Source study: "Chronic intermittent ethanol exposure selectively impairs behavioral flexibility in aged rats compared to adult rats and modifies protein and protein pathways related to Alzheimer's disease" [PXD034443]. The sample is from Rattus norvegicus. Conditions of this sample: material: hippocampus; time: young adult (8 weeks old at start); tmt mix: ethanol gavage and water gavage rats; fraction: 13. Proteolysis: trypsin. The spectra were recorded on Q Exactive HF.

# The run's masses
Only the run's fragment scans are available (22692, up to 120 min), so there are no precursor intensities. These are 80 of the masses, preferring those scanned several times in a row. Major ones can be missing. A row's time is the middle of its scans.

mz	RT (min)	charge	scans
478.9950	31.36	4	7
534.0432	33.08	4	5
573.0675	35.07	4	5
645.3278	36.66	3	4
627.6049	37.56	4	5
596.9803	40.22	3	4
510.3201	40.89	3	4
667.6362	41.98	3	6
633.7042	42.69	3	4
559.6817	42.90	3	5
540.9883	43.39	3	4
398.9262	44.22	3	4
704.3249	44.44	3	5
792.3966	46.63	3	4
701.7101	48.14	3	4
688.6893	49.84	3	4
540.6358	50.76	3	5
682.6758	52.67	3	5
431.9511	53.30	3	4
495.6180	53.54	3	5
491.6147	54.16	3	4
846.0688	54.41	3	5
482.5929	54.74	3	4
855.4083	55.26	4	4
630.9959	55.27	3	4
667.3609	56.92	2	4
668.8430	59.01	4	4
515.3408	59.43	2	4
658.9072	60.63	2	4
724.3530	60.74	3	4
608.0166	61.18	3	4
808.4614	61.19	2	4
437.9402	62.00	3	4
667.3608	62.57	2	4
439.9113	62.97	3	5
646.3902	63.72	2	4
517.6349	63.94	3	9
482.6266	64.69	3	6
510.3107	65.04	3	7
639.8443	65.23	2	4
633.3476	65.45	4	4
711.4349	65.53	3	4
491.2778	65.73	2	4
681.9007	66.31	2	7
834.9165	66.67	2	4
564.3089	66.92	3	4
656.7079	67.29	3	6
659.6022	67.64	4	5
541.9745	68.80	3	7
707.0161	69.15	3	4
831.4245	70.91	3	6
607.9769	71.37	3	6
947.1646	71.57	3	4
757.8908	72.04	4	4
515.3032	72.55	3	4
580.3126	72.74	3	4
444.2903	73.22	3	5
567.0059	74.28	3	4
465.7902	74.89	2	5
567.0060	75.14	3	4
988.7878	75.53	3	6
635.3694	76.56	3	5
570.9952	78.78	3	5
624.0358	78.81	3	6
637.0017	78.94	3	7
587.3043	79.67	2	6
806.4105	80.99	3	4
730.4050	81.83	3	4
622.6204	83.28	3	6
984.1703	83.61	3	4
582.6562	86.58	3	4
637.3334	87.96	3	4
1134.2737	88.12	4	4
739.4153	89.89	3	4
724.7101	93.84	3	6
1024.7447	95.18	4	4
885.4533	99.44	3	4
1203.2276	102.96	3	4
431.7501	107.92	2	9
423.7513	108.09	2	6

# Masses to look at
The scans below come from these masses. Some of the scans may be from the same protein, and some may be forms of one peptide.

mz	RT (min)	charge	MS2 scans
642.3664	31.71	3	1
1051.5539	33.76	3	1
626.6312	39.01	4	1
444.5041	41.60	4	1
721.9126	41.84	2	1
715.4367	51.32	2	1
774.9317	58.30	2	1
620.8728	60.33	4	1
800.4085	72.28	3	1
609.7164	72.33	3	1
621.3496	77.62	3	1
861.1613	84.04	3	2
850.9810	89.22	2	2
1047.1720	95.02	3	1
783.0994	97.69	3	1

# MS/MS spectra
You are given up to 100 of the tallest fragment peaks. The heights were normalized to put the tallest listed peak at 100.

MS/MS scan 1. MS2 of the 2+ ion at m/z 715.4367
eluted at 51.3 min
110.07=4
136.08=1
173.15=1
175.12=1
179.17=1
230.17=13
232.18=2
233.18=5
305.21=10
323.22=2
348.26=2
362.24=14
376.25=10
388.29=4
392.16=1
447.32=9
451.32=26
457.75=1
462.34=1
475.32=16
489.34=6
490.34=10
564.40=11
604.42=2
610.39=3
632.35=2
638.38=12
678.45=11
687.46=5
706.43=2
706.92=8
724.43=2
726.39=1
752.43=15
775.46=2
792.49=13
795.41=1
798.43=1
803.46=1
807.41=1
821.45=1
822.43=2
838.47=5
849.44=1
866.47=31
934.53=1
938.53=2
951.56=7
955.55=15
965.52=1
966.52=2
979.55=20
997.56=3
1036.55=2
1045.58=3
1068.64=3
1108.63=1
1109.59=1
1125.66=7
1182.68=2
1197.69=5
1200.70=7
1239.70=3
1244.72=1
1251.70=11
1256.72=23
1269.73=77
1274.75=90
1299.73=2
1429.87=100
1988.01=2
Annotated peaks: y1 +K(tmtpro) 451.32, y2 +I 564.40, y3 +N 678.45, y4 +N 792.49, y5 +Y 955.55, y6 +I 1068.64, b1 +(tmtpro)-G 362.24, b2 +I 475.32, b3 +Y 638.38, b4 +N 752.43, b5 +N 866.47, b6 +I 979.55, y4-17 775.46, y5-17 938.53, b5-17 849.44, a2 447.32, a3 610.39, a4 724.43, a5 838.47, a6 951.56, parent-18^2 706.43, parent-17^2 706.92, parent 1429.87, internal YNN 392.16, imm. Y 136.08, cleaved tag 305.21
Best candidate: (tmtpro)-GIYNNIK(tmtpro) (99%)

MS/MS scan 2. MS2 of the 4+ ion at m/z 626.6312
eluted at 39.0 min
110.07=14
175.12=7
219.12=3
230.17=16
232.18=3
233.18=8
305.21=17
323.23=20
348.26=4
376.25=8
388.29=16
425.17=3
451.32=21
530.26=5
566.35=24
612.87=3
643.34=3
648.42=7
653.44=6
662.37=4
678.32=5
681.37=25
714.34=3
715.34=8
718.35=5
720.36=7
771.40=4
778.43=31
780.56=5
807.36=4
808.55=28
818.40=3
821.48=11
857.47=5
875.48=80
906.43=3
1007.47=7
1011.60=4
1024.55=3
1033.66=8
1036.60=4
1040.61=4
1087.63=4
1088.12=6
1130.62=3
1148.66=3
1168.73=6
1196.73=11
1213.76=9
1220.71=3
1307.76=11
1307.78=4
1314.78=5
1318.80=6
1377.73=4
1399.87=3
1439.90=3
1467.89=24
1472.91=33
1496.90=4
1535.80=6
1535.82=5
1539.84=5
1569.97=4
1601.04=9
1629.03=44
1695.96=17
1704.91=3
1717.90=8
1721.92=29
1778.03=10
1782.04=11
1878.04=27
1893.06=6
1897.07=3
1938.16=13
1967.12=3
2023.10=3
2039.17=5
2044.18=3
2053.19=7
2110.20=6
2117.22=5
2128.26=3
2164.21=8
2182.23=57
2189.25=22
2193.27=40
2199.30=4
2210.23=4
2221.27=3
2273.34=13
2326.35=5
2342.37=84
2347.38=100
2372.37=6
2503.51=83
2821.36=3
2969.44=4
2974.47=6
Annotated peaks: y1 +K(tmtpro) 451.32, y2 +D 566.35, y3 +D 681.37, y4 +P 778.43, y5 +P 875.48, y6 +K(tmtpro) 1307.78, y9 +PQY 1695.96, y10 +K(tmtpro) 2128.26, b1 +(tmtpro)-A 376.25, b2 +K(tmtpro) 808.55, b4 +PQ 1033.66, b5 +Y 1196.73, b6 +K(tmtpro) 1629.03, b9 +PPD 1938.16, b10 +D 2053.19, y5-18 857.47, a1 348.26, a2 780.56, a5 1168.73, a6 1601.04, parent 2503.51, internal PPDD 425.17, internal K(tmtpro)PQY 821.48, cleaved tag 305.21
Best candidate: (tmtpro)-AK(tmtpro)PQYK(tmtpro)PPDDK(tmtpro) (99%)

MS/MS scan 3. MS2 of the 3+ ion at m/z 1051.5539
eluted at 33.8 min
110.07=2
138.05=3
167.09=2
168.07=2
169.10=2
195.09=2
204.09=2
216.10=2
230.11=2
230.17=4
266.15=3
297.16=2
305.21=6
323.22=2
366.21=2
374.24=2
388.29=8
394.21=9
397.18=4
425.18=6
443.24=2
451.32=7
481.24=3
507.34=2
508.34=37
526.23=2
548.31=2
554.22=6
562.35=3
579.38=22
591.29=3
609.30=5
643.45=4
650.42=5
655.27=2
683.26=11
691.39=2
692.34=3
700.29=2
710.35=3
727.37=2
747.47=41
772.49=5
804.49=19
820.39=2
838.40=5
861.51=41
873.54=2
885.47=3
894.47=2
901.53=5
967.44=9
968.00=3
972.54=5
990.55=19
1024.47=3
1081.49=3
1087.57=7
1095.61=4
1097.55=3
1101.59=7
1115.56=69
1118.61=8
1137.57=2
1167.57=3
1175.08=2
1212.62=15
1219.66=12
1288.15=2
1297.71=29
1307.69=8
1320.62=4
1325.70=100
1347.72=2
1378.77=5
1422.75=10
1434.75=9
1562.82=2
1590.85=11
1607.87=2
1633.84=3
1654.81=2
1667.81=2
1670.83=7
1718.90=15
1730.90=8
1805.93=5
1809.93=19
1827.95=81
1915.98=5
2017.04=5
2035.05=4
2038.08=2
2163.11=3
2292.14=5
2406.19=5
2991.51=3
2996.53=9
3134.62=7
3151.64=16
Annotated peaks: y1 +K(tmtpro) 451.32, y2 +G 508.34, y3 +A 579.38, y4 +A 650.42, y5 +P 747.47, y5^2 374.24, y6 +G 804.49, y7 +G 861.51, y8 +E 990.55, y9 +Q 1118.61, y10 +T 1219.66, y11 +Q 1347.72, y12 +S 1434.75, y13 +Q 1562.82, y14 +A 1633.84, y15 +P 1730.90, y16 +P 1827.95, y18 +PL 2038.08, b4 425.18, b5 +E 554.22, b6 +E 683.26, b7 +K(tmtpro) 1115.56, b8 +P 1212.62, b9 +L 1325.70, b10 +P 1422.75, b12 +PA 1590.85, b13 +Q 1718.90, b14 +S 1805.93, b16 +QT 2035.05, b17 +Q 2163.11, b18 +E 2292.14, b19^2 +G 1175.08, b20 +G 2406.19, y3-17 562.35, y8-18 972.54, y9-17 1101.59, y16-18 1809.93, b4-18^2 204.09, b7-18 1097.55, b9-18 1307.69, b14-18^2 894.47, b15-18 1915.98, b16-18 2017.04, b18-18^2 1137.57, a4 397.18, a5 526.23, a6 655.27, a7 1087.57, a9 1297.71, internal GH-28 167.09, internal PA 169.10, internal GH 195.09, internal QS 216.10, internal QT 230.11, internal PPA 266.15, internal PAQ 297.16, internal PPAQ 394.21, internal PPAQS 481.24, internal PPAQSQ 609.30, internal K(tmtpro)PL 643.45, internal EEK(tmtpro) 691.39, internal EK(tmtpro)PL 772.49, imm. H 110.07, cleaved tag 305.21
Best candidate: TEGHEEK(tmtpro)PLPPAQSQTQEGGPAAGK(tmtpro) (99%)

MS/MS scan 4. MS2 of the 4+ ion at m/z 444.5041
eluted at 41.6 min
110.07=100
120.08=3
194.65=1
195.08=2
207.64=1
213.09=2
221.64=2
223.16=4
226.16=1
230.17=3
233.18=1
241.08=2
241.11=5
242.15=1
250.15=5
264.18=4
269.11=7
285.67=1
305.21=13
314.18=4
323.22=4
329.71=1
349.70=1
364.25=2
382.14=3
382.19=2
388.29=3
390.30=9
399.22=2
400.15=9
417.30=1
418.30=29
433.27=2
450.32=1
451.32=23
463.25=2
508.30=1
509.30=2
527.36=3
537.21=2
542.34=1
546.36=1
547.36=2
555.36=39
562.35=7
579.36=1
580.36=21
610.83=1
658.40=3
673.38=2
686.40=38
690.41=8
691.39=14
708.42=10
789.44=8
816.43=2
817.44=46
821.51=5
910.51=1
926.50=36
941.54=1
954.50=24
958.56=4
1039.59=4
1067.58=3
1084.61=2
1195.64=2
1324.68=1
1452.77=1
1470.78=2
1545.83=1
Annotated peaks: y1 +K(tmtpro) 451.32, y1^2 226.16, y2 +E 580.36, y3 +Q 708.42, y4 +I 821.51, y5 +H 958.56, y7^2 +MM 610.83, b1 +(tmtpro)-L 418.30, b2 +H 555.36, b3 +M 686.40, b4 +M 817.44, b5 +H 954.50, b6 +I 1067.58, b7 +Q 1195.64, b7^3 399.22, b8 +E 1324.68, y2-18 562.35, y3-18 690.41, y3-17 691.39, y5-17 941.54, a1 390.30, a2 527.36, a3 658.40, a4 789.44, a5 926.50, a6 1039.59, internal HM-28 241.11, internal IQ 242.15, internal HM 269.11, internal MHI 382.19, internal HMM 400.15, internal HMMH 537.21, imm. H 110.07, cleaved tag 305.21
Best candidate: (tmtpro)-LHMMHIQEK(tmtpro) (99%)

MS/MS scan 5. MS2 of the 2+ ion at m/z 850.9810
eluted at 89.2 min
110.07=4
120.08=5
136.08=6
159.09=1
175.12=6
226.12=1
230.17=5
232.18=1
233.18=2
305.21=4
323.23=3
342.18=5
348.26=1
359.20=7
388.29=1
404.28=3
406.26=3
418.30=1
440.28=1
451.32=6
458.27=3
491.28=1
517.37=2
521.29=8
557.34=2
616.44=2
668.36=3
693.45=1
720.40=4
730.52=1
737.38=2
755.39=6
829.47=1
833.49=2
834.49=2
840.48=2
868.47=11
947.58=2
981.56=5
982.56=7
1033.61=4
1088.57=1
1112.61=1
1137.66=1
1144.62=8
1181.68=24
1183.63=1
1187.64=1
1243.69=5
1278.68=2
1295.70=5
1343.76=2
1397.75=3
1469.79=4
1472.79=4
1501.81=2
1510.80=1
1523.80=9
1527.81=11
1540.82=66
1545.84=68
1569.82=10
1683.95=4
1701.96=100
Annotated peaks: y1 +R 175.12, y3 +PS 359.20, y4 +V 458.27, y5 +V 557.34, y6 +Y 720.40, y7 +L 833.49, y9 +SI 1033.61, y11 +DF 1295.70, b1 +(tmtpro)-T 406.26, b2 +D 521.29, b3 +F 668.36, b4 +S 755.39, b5 +I 868.47, b6 +L 981.56, b7 +Y 1144.62, b8 +V 1243.69, y3-17 342.18, y11-17 1278.68, b4-18 737.38, a5 840.48, imm. F 120.08, imm. Y 136.08, cleaved tag 305.21
Best candidate: (tmtpro)-TDFSILYVVPSR (99%)

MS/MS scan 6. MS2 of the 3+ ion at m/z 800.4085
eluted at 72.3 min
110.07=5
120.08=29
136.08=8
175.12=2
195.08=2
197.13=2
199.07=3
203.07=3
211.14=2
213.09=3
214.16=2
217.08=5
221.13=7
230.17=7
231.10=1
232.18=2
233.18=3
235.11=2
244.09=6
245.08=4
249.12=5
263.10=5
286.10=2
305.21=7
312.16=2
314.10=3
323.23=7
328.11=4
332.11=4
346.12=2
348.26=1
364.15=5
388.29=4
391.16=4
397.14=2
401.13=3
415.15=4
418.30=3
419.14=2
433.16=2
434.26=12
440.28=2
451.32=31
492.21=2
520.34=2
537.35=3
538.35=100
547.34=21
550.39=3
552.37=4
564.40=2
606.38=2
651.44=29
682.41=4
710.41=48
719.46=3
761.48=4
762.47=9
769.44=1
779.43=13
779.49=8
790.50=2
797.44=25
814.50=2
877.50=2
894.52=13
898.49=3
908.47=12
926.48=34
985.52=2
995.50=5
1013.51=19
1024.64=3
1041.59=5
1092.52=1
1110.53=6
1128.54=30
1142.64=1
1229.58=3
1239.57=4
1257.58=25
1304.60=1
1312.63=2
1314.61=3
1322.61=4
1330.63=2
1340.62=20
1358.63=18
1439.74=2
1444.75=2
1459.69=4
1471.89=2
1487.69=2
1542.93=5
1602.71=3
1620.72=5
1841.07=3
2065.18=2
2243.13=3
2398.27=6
Annotated peaks: y1 +K(tmtpro) 451.32, y2 +S 538.35, y3 +I 651.44, y4 +Q 779.49, y5 +D 894.52, y6 +F 1041.59, y7 +T 1142.64, b1 +(tmtpro)-E 434.26, b2 +L 547.34, b3 +Y 710.41, b4 +S 797.44, b5 +E 926.48, b6 +S 1013.51, b7 +D 1128.54, b8 +E 1257.58, b9 +T 1358.63, b11 +FD 1620.72, y2-18 520.34, y4-18 761.48, y4-17 762.47, y5-17 877.50, b4-18 779.43, b5-18 908.47, b6-18 995.50, b7-18 1110.53, b8-18 1239.57, b9-18 1340.62, b10-18 1487.69, b11-18 1602.71, a3 682.41, a4 769.44, a5 898.49, a6 985.52, a8 1229.58, a9 1330.63, internal SE-18 199.07, internal SD 203.07, internal ET-18 213.09, internal SE 217.08, internal TF-28 221.13, internal ET 231.10, internal FD-28 235.11, internal DQ 244.09, internal DE 245.08, internal TF 249.12, internal FD 263.10, internal ESD-18 314.10, internal DET-18 328.11, internal ESD 332.11, internal DET 346.12, internal TFD 364.15, internal FDQ 391.16, internal SESD 419.14, internal SDET 433.16, internal TFDQ 492.21, imm. F 120.08, imm. Y 136.08, cleaved tag 305.21
Best candidate: (tmtpro)-ELYSESDETFDQISK(tmtpro) (99%)

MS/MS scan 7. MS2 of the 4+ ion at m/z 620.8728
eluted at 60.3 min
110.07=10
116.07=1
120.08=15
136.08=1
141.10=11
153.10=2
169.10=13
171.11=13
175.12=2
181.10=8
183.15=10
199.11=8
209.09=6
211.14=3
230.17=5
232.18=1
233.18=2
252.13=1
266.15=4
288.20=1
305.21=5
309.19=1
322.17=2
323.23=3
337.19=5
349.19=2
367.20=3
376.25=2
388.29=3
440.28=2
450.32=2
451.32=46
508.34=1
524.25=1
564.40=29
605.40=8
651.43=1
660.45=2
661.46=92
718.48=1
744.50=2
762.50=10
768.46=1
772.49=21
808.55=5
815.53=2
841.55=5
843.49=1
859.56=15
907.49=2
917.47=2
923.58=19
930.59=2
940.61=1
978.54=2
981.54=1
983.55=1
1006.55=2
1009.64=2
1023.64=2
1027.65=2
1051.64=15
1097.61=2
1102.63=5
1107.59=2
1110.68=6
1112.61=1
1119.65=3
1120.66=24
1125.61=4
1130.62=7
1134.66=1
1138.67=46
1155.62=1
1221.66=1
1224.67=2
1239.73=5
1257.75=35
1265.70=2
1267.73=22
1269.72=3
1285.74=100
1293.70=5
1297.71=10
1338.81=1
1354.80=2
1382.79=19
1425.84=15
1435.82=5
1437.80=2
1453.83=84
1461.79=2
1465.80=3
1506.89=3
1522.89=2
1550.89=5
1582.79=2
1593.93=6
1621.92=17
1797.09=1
Annotated peaks: y1 +K(tmtpro) 451.32, y2 +L 564.40, y3 +P 661.46, y4 +T 762.50, y5 +P 859.56, y6 +A 930.59, y7 +P 1027.65, b1 +(tmtpro)-A 376.25, b2 +K(tmtpro) 808.55, b3 +D 923.58, b4 +Q 1051.64, b5 +S 1138.67, b6 +F 1285.74, b7 +P 1382.79, b8 +A 1453.83, b9 +P 1550.89, b10 +A 1621.92, y4-18 744.50, y5-18 841.55, y7-18 1009.64, b5-18 1120.66, b6-18 1267.73, b8-18 1435.82, a4 1023.64, a5 1110.68, a6 1257.75, a7 1354.80, a8 1425.84, a9 1522.89, a10 1593.93, internal PA-28 141.10, internal PA 169.10, internal PT-28 171.11, internal PT-18 181.10, internal PL-28 183.15, internal PT 199.11, internal PL 211.14, internal PAP 266.15, internal PAPA 337.19, internal PAPT 367.20, imm. F 120.08, cleaved tag 305.21
Best candidate: (tmtpro)-AK(tmtpro)DQSFPAPAPTPLK(tmtpro) (99%)

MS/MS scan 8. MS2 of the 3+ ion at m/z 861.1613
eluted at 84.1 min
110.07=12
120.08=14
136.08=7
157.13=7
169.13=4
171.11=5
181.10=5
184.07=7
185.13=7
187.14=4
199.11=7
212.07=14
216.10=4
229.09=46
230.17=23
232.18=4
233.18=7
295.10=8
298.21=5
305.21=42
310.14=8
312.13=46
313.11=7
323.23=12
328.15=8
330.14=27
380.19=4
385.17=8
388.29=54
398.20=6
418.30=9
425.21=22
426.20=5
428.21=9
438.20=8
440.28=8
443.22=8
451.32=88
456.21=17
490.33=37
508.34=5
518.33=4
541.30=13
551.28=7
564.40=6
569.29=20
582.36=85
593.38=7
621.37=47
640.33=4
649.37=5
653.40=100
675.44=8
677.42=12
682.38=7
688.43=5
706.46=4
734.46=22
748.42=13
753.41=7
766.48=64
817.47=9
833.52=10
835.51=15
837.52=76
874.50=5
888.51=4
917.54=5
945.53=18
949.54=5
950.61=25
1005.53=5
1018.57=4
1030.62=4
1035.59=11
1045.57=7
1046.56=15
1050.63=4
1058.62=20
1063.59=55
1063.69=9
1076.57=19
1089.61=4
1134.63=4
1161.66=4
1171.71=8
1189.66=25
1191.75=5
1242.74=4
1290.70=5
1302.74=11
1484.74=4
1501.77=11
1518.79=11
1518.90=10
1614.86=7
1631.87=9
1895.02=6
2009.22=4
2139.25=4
Annotated peaks: y1 +K(tmtpro) 451.32, y2 +M 582.36, y3 +A 653.40, y4 +L 766.48, y5 +A 837.52, y6 +I 950.61, y7 +L 1063.69, y9 +GA 1191.75, y12 +PTE 1518.90, y15 +MGK(tmtpro) 2139.25, b2 +NN 229.09, b3 +T 330.14, b4 +L 443.22, b7 +MGK(tmtpro) 1063.59, b12 1518.79, b13 +L 1631.87, b2-17 212.07, b3-18 312.13, b3-17 313.11, b4-18 425.21, b4-17 426.20, b7-17 1046.56, b12-17 1501.77, b13-17 1614.86, a7 1035.59, internal AL-28 157.13, internal PT-28 171.11, internal PT-18 181.10, internal AL 185.13, internal PT 199.11, internal NT 216.10, internal ALI 298.21, internal PTE-18 310.14, internal PTE 328.15, internal PTEG 385.17, internal PTEGA 456.21, internal GK(tmtpro) 490.33, internal PTEGAL 569.29, internal MGK(tmtpro) 621.37, internal GK(tmtpro)PT 688.43, internal LMGK(tmtpro) 734.46, cleaved tag 305.21
Best candidate: NNTLMGK(tmtpro)PTEGALIALAMK(tmtpro) (99%)

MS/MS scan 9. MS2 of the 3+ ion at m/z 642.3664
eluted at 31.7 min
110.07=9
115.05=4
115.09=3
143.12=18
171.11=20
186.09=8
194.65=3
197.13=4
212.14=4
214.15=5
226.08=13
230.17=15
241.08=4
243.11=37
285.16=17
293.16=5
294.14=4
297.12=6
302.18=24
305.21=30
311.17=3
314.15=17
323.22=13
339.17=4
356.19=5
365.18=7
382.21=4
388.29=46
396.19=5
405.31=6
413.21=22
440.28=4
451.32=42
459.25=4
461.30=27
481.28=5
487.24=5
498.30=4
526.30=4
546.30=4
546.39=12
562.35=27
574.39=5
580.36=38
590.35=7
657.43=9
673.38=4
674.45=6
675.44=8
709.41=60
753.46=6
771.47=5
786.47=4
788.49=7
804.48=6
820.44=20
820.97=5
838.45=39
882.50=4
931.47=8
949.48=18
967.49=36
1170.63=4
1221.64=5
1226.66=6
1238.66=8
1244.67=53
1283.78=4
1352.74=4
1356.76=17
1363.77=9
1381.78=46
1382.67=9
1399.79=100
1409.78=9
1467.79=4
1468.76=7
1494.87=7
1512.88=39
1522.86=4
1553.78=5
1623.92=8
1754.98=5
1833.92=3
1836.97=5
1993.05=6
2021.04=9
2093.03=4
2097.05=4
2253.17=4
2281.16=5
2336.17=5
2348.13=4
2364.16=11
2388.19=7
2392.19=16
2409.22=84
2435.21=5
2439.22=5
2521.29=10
Annotated peaks: y1 +K(tmtpro) 451.32, y2 +E 580.36, y3 +E 709.41, y4 +E 838.45, y5 +E 967.49, y6 +K(tmtpro) 1399.79, y7 +I 1512.88, y8^2 +Q 820.97, y9 +N 1754.98, b2 +VA 171.11, b3 +N 285.16, b4 +Q 413.21, b5 +I 526.30, y2-18 562.35, y4-18 820.44, y5-18 949.48, y6-18 1381.78, y7-18 1494.87, y8-17 1623.92, b4-17 396.19, a2 143.12, a5 498.30, internal AN 186.09, internal NQ 243.11, internal ANQ 314.15, internal NQI 356.19, internal IK(tmtpro) 546.39, internal IK(tmtpro)E-18 657.43, internal QIK(tmtpro) 674.45, internal IK(tmtpro)E 675.44, internal NQIK(tmtpro) 788.49, internal IK(tmtpro)EE 804.48, cleaved tag 305.21
Best candidate: VANQIK(tmtpro)EEEEK(tmtpro) (99%)

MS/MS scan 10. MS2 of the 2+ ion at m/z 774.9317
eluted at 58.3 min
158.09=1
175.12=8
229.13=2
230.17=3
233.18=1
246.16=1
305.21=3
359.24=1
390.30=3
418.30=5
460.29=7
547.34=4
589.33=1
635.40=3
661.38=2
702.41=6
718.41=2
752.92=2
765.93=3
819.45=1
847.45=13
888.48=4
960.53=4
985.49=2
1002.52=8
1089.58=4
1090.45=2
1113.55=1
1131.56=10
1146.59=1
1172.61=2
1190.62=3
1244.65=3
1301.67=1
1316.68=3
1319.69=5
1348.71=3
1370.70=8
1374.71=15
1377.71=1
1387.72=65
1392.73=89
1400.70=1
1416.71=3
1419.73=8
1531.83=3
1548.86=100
Annotated peaks: y1 +R 175.12, y2 +A 246.16, y3 +I 359.24, y4 +T 460.29, y5 +E 589.33, y6 +I 702.41, y8 +GE 888.48, y9 +N 1002.52, y10 +E 1131.56, b1 +(tmtpro)-L 418.30, b2 +E 547.34, b3 +N 661.38, b4 +G 718.41, b5 +E 847.45, b6 +I 960.53, b7 +E 1089.58, b8 +T 1190.62, y1-17 158.09, y2-17 229.13, y9-17 985.49, y10-18 1113.55, b8-18 1172.61, a1 390.30, a5 819.45, parent-18^2 765.93, parent 1548.86, cleaved tag 305.21
Best candidate: (tmtpro)-LENGEIETIAR (99%)

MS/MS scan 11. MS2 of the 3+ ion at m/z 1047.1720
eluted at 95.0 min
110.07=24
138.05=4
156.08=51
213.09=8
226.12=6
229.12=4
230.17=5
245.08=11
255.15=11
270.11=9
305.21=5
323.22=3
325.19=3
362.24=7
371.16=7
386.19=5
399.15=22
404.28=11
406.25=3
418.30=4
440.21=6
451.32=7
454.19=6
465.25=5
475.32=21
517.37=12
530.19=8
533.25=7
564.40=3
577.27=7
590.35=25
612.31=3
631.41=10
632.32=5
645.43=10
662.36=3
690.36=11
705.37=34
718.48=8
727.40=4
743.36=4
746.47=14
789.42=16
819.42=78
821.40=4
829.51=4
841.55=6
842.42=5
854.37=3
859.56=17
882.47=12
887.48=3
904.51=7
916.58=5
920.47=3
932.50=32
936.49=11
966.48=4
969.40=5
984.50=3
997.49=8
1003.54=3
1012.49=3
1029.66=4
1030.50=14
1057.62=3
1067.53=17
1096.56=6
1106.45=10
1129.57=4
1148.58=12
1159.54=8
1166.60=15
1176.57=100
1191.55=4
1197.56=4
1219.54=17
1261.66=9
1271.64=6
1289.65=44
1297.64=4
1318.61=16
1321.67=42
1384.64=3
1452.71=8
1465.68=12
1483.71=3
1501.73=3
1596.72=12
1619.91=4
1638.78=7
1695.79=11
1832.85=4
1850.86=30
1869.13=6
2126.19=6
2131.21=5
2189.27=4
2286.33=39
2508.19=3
Annotated peaks: y1 +H 156.08, y2 +V 255.15, y3 +M 386.19, y4 +F 533.25, y5 +V 632.32, y7 +HL 882.47, y8 +D 997.49, y9 +V 1096.56, y11 +PQ 1321.67, y12 +M 1452.71, y14 +GE 1638.78, y16 +PD 1850.86, b1 +(tmtpro)-G 362.24, b2 +I 475.32, b3 +D 590.35, b4 +D 705.37, b5 +N 819.42, b6 +L 932.50, b8 +DE 1176.57, b9 +I 1289.65, b11 +PD 1501.73, b20 2508.19, y16-18 1832.85, b7-17 1030.50, b8-17 1159.54, b9-18 1271.64, a6 904.51, a8 1148.58, a9 1261.66, internal PD 213.09, internal PQ 226.12, internal ID 229.12, internal DE 245.08, internal PDG 270.11, internal PQV 325.19, internal PDGE 399.15, internal PQVD 440.21, internal VDHL 465.25, internal PDGEM 530.19, internal PQVDH 577.27, internal PQVDHL 690.36, imm. H 110.07, cleaved tag 305.21
Best candidate: (tmtpro)-GIDDNLDEIPDGEMPQVDHLVFMVH (99%)

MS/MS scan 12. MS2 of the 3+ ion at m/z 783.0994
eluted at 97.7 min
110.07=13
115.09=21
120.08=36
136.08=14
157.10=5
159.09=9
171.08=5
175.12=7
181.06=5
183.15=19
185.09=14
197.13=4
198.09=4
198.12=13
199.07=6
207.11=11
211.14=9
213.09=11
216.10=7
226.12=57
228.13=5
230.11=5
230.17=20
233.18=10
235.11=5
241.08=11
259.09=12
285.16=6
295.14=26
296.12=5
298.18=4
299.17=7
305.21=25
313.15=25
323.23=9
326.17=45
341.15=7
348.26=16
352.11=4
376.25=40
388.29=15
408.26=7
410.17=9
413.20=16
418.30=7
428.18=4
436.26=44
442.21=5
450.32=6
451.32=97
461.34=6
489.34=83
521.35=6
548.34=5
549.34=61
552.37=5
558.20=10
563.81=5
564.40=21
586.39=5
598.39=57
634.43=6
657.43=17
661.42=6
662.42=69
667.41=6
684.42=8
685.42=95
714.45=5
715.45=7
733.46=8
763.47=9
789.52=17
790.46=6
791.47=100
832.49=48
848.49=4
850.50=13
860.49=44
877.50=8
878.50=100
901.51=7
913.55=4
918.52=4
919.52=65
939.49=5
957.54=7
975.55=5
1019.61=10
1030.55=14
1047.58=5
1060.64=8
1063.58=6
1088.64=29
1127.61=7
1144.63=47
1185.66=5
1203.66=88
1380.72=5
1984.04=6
Annotated peaks: y1 +K(tmtpro) 451.32, y2 +F 598.39, y3 +S 685.42, y4 +F 832.49, y5 +S 919.52, y6 +Q 1047.58, y7 +P 1144.63, b1 +(tmtpro)-M 436.26, b2 +L 549.34, b3 +L 662.42, b4 +E 791.47, b5 +S 878.50, b6 +P 975.55, b7 +I 1088.64, b8 +D 1203.66, y3-18 667.41, y5-18 901.51, y6-17 1030.55, y7-17 1127.61, y7-18^2 563.81, b5-18 860.49, b6-18 957.54, b8-18 1185.66, a1 408.26, a2 521.35, a3 634.43, a4 763.47, a5 850.50, a7 1060.64, internal SP-28 157.10, internal PI-28 183.15, internal SP 185.09, internal QS-18 198.09, internal PQ-28 198.12, internal SF-28 207.11, internal PI 211.14, internal DP 213.09, internal QS 216.10, internal PQ 226.12, internal SF 235.11, internal PQS-18 295.14, internal SPI 298.18, internal PQS 313.15, internal PID 326.17, internal DPQ 341.15, internal SPID 413.20, internal DPQS 428.18, imm. F 120.08, cleaved tag 305.21
Best candidate: (tmtpro)-MLLESPIDPQSFSFK(tmtpro) (99%)

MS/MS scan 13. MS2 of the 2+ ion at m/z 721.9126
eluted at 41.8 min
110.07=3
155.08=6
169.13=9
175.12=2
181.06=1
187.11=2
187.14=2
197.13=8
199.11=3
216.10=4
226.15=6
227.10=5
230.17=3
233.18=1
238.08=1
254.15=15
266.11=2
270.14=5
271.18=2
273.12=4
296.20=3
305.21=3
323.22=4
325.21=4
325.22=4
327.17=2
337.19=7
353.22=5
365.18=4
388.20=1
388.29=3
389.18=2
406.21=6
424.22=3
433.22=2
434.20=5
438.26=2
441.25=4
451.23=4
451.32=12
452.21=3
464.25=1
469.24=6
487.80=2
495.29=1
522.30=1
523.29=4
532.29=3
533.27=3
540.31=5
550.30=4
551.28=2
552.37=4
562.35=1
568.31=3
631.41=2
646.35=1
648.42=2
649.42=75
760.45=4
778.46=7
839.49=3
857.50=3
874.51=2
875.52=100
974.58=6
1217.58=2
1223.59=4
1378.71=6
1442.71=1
Annotated peaks: y1 +K(tmtpro) 451.32, y2 +T 552.37, y3 +P 649.42, y4 +E 778.46, y5 +P 875.52, y5^2 438.26, y6 +V 974.58, y6^2 487.80, b2 +SQ 216.10, b3 +G 273.12, b5 +PV 469.24, b6 +V 568.31, y3-18 631.41, y4-18 760.45, y5-18 857.50, b5-18 451.23, b5-17 452.21, b6-18 550.30, b6-17 551.28, a5 441.25, a6 540.31, internal GP 155.08, internal PV-28 169.13, internal PV 197.13, internal PT 199.11, internal PE 227.10, internal GPV 254.15, internal PVV 296.20, internal GPVV 353.22, cleaved tag 305.21
Best candidate: SQGPVVPEPTK(tmtpro) (99%)

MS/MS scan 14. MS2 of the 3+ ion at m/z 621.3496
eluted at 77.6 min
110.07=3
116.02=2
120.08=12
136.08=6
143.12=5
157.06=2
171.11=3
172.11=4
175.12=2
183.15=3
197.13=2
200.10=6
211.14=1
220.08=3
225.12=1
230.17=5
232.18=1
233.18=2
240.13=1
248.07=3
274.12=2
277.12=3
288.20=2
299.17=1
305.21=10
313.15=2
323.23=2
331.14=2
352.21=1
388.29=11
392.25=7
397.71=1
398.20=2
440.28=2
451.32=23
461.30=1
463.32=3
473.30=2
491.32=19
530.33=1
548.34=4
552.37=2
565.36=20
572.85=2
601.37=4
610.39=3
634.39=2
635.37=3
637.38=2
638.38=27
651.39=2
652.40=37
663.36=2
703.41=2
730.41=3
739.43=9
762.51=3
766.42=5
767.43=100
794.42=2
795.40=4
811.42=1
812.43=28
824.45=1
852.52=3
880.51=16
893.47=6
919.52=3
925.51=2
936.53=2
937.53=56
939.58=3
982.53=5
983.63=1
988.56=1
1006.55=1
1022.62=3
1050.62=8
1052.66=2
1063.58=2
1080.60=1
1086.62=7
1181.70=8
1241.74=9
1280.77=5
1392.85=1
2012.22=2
Annotated peaks: y1 +K(tmtpro) 451.32, y2 +N 565.36, y3 +S 652.40, y4 +C(cam) 812.43, y5 +L 925.51, y6 +G 982.53, b1 +(tmtpro)-S 392.25, b2 +V 491.32, b3 +F 638.38, b4 +E 767.43, b5 +I 880.51, b6 +G 937.53, b7 +L 1050.62, y2-17 548.34, y3-18 634.39, y3-17 635.37, y4-18 794.42, y4-17 795.40, y4-18^2 397.71, y4-17^2 398.20, b2-18 473.30, b6-18 919.52, a2 463.32, a3 610.39, a4 739.43, a5 852.52, a7 1022.62, internal IG-28 143.12, internal IG 171.11, internal C(cam)S-28 220.08, internal C(cam)S 248.07, internal LC(cam) 274.12, internal FE 277.12, internal GLC(cam) 331.14, imm. F 120.08, cleaved tag 305.21
Best candidate: (tmtpro)-SVFEIGLC(cam)SNK(tmtpro) (99%)

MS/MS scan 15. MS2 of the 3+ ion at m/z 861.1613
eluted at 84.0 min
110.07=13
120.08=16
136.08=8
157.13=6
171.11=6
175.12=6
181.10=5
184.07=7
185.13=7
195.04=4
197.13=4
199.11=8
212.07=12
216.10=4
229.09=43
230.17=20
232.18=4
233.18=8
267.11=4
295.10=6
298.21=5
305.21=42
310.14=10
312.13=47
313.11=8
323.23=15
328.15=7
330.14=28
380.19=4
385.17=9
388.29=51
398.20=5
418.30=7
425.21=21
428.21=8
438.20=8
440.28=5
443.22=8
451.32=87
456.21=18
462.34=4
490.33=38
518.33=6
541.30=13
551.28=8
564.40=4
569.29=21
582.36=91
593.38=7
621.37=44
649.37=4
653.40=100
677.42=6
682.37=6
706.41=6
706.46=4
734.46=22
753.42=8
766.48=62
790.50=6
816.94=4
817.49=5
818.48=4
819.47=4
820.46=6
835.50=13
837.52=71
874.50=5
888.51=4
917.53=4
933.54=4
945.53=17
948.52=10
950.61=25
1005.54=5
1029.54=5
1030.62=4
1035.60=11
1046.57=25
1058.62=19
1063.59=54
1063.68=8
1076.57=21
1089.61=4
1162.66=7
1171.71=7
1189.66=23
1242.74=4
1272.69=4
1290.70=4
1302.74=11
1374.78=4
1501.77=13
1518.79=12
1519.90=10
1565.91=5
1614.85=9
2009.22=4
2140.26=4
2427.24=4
Same precursor as scan 8 and at about the same time. The peaks in common include scan 8's b12, y1, y2, y3, y4, y5, y6 and y7.
Annotated peaks: y1 +K(tmtpro) 451.32, y2 +M 582.36, y3 +A 653.40, y4 +L 766.48, y5 +A 837.52, y6 +I 950.61, y7 +L 1063.68, b2 +NN 229.09, b3 +T 330.14, b4 +L 443.22, b7 +MGK(tmtpro) 1063.59, b12 1518.79, b2-17 212.07, b3-18 312.13, b3-17 313.11, b4-18 425.21, b7-17 1046.57, b12-17 1501.77, b13-17 1614.85, a7 1035.60, internal AL-28 157.13, internal PT-28 171.11, internal PT-18 181.10, internal AL 185.13, internal PT 199.11, internal NT 216.10, internal ALI 298.21, internal PTE-18 310.14, internal PTE 328.15, internal PTEG 385.17, internal PTEGA 456.21, internal GK(tmtpro)-28 462.34, internal GK(tmtpro) 490.33, internal PTEGAL 569.29, internal MGK(tmtpro) 621.37, internal LMGK(tmtpro) 734.46, cleaved tag 305.21
Best candidate: NNTLMGK(tmtpro)PTEGALIALAMK(tmtpro) (99%)

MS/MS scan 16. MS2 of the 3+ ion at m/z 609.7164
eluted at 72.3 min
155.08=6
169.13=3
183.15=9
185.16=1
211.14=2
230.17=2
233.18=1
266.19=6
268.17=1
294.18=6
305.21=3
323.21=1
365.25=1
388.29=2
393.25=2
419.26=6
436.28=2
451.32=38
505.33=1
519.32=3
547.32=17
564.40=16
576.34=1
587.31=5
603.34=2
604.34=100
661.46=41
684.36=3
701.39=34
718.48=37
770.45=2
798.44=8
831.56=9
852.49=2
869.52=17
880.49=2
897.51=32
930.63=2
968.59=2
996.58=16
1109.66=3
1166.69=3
Annotated peaks: y1 +K(tmtpro) 451.32, y2 +I 564.40, y3 +P 661.46, y4 +G 718.48, y5 +L 831.56, y6 +V 930.63, b1 +(tmtpro)-N 419.26, b2 +Q 547.32, b3 +G 604.34, b4 +P 701.39, b5 +P 798.44, b6 +V 897.51, b7 +V 996.58, b8 +L 1109.66, b9 +G 1166.69, b3-17 587.31, b4-17 684.36, b6-17 880.49, a2 519.32, a3 576.34, a5 770.45, a6 869.52, a7 968.59, internal GP 155.08, internal PI-28 183.15, internal PI 211.14, internal LGP 268.17, internal PPV 294.18, internal PPVV 393.25, cleaved tag 305.21
Best candidate: (tmtpro)-NQGPPVVLGPIK(tmtpro) (99%)

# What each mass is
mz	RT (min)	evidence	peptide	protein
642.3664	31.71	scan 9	VANQIK(tmtpro)EEEEK(tmtpro)	Sec23ip
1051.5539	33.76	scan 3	TEGHEEK(tmtpro)PLPPAQSQTQEGGPAAGK(tmtpro)	Map6
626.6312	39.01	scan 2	(tmtpro)-AK(tmtpro)PQYK(tmtpro)PPDDK(tmtpro)	Map6
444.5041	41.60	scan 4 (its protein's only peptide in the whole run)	(tmtpro)-LHMMHIQEK(tmtpro)	Epha6 (rests on one peptide)
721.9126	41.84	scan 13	SQGPVVPEPTK(tmtpro)	Map6
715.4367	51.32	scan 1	(tmtpro)-GIYNNIK(tmtpro)	Atp2c1
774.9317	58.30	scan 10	(tmtpro)-LENGEIETIAR	Apmap
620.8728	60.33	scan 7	(tmtpro)-AK(tmtpro)DQSFPAPAPTPLK(tmtpro)	Map6
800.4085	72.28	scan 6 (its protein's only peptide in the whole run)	(tmtpro)-ELYSESDETFDQISK(tmtpro)	Mmrn2 (rests on one peptide)
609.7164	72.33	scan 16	(tmtpro)-NQGPPVVLGPIK(tmtpro)	Map6
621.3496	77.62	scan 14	(tmtpro)-SVFEIGLC(cam)SNK(tmtpro)	Atp2c1
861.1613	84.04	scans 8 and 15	NNTLMGK(tmtpro)PTEGALIALAMK(tmtpro)	Atp2c1
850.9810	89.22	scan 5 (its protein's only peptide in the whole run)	(tmtpro)-TDFSILYVVPSR	Tmeff1 (rests on one peptide)
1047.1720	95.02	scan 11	(tmtpro)-GIDDNLDEIPDGEMPQVDHLVFMVH	Sec23ip
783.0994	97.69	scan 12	(tmtpro)-MLLESPIDPQSFSFK(tmtpro)	Apmap

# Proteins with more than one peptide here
- Scans 1, 8, 14 and 15: 3 peptides of Calcium-transporting ATPase type 2C member 1 (Atp2c1, Q64566). These scans cover residues 418-436, 694-700 and 832-842 of its 919 residues.
- Scans 2, 3, 7, 13 and 16: 5 peptides of Microtubule-associated protein 6 (Map6, Q63560). These scans cover residues 248-272, 494-504, 754-768, 842-852 and 875-886 of its 952 residues.
- Scans 9 and 11: 2 peptides of SEC23-interacting protein (Sec23ip, A6IA18). These scans cover residues 424-448 and 904-914 of its 1005 residues.
- Scans 10 and 12: 2 peptides of Adipocyte plasma membrane-associated protein (Apmap, Q7TP48). These scans cover residues 19-33 and 84-94 of its 376 residues.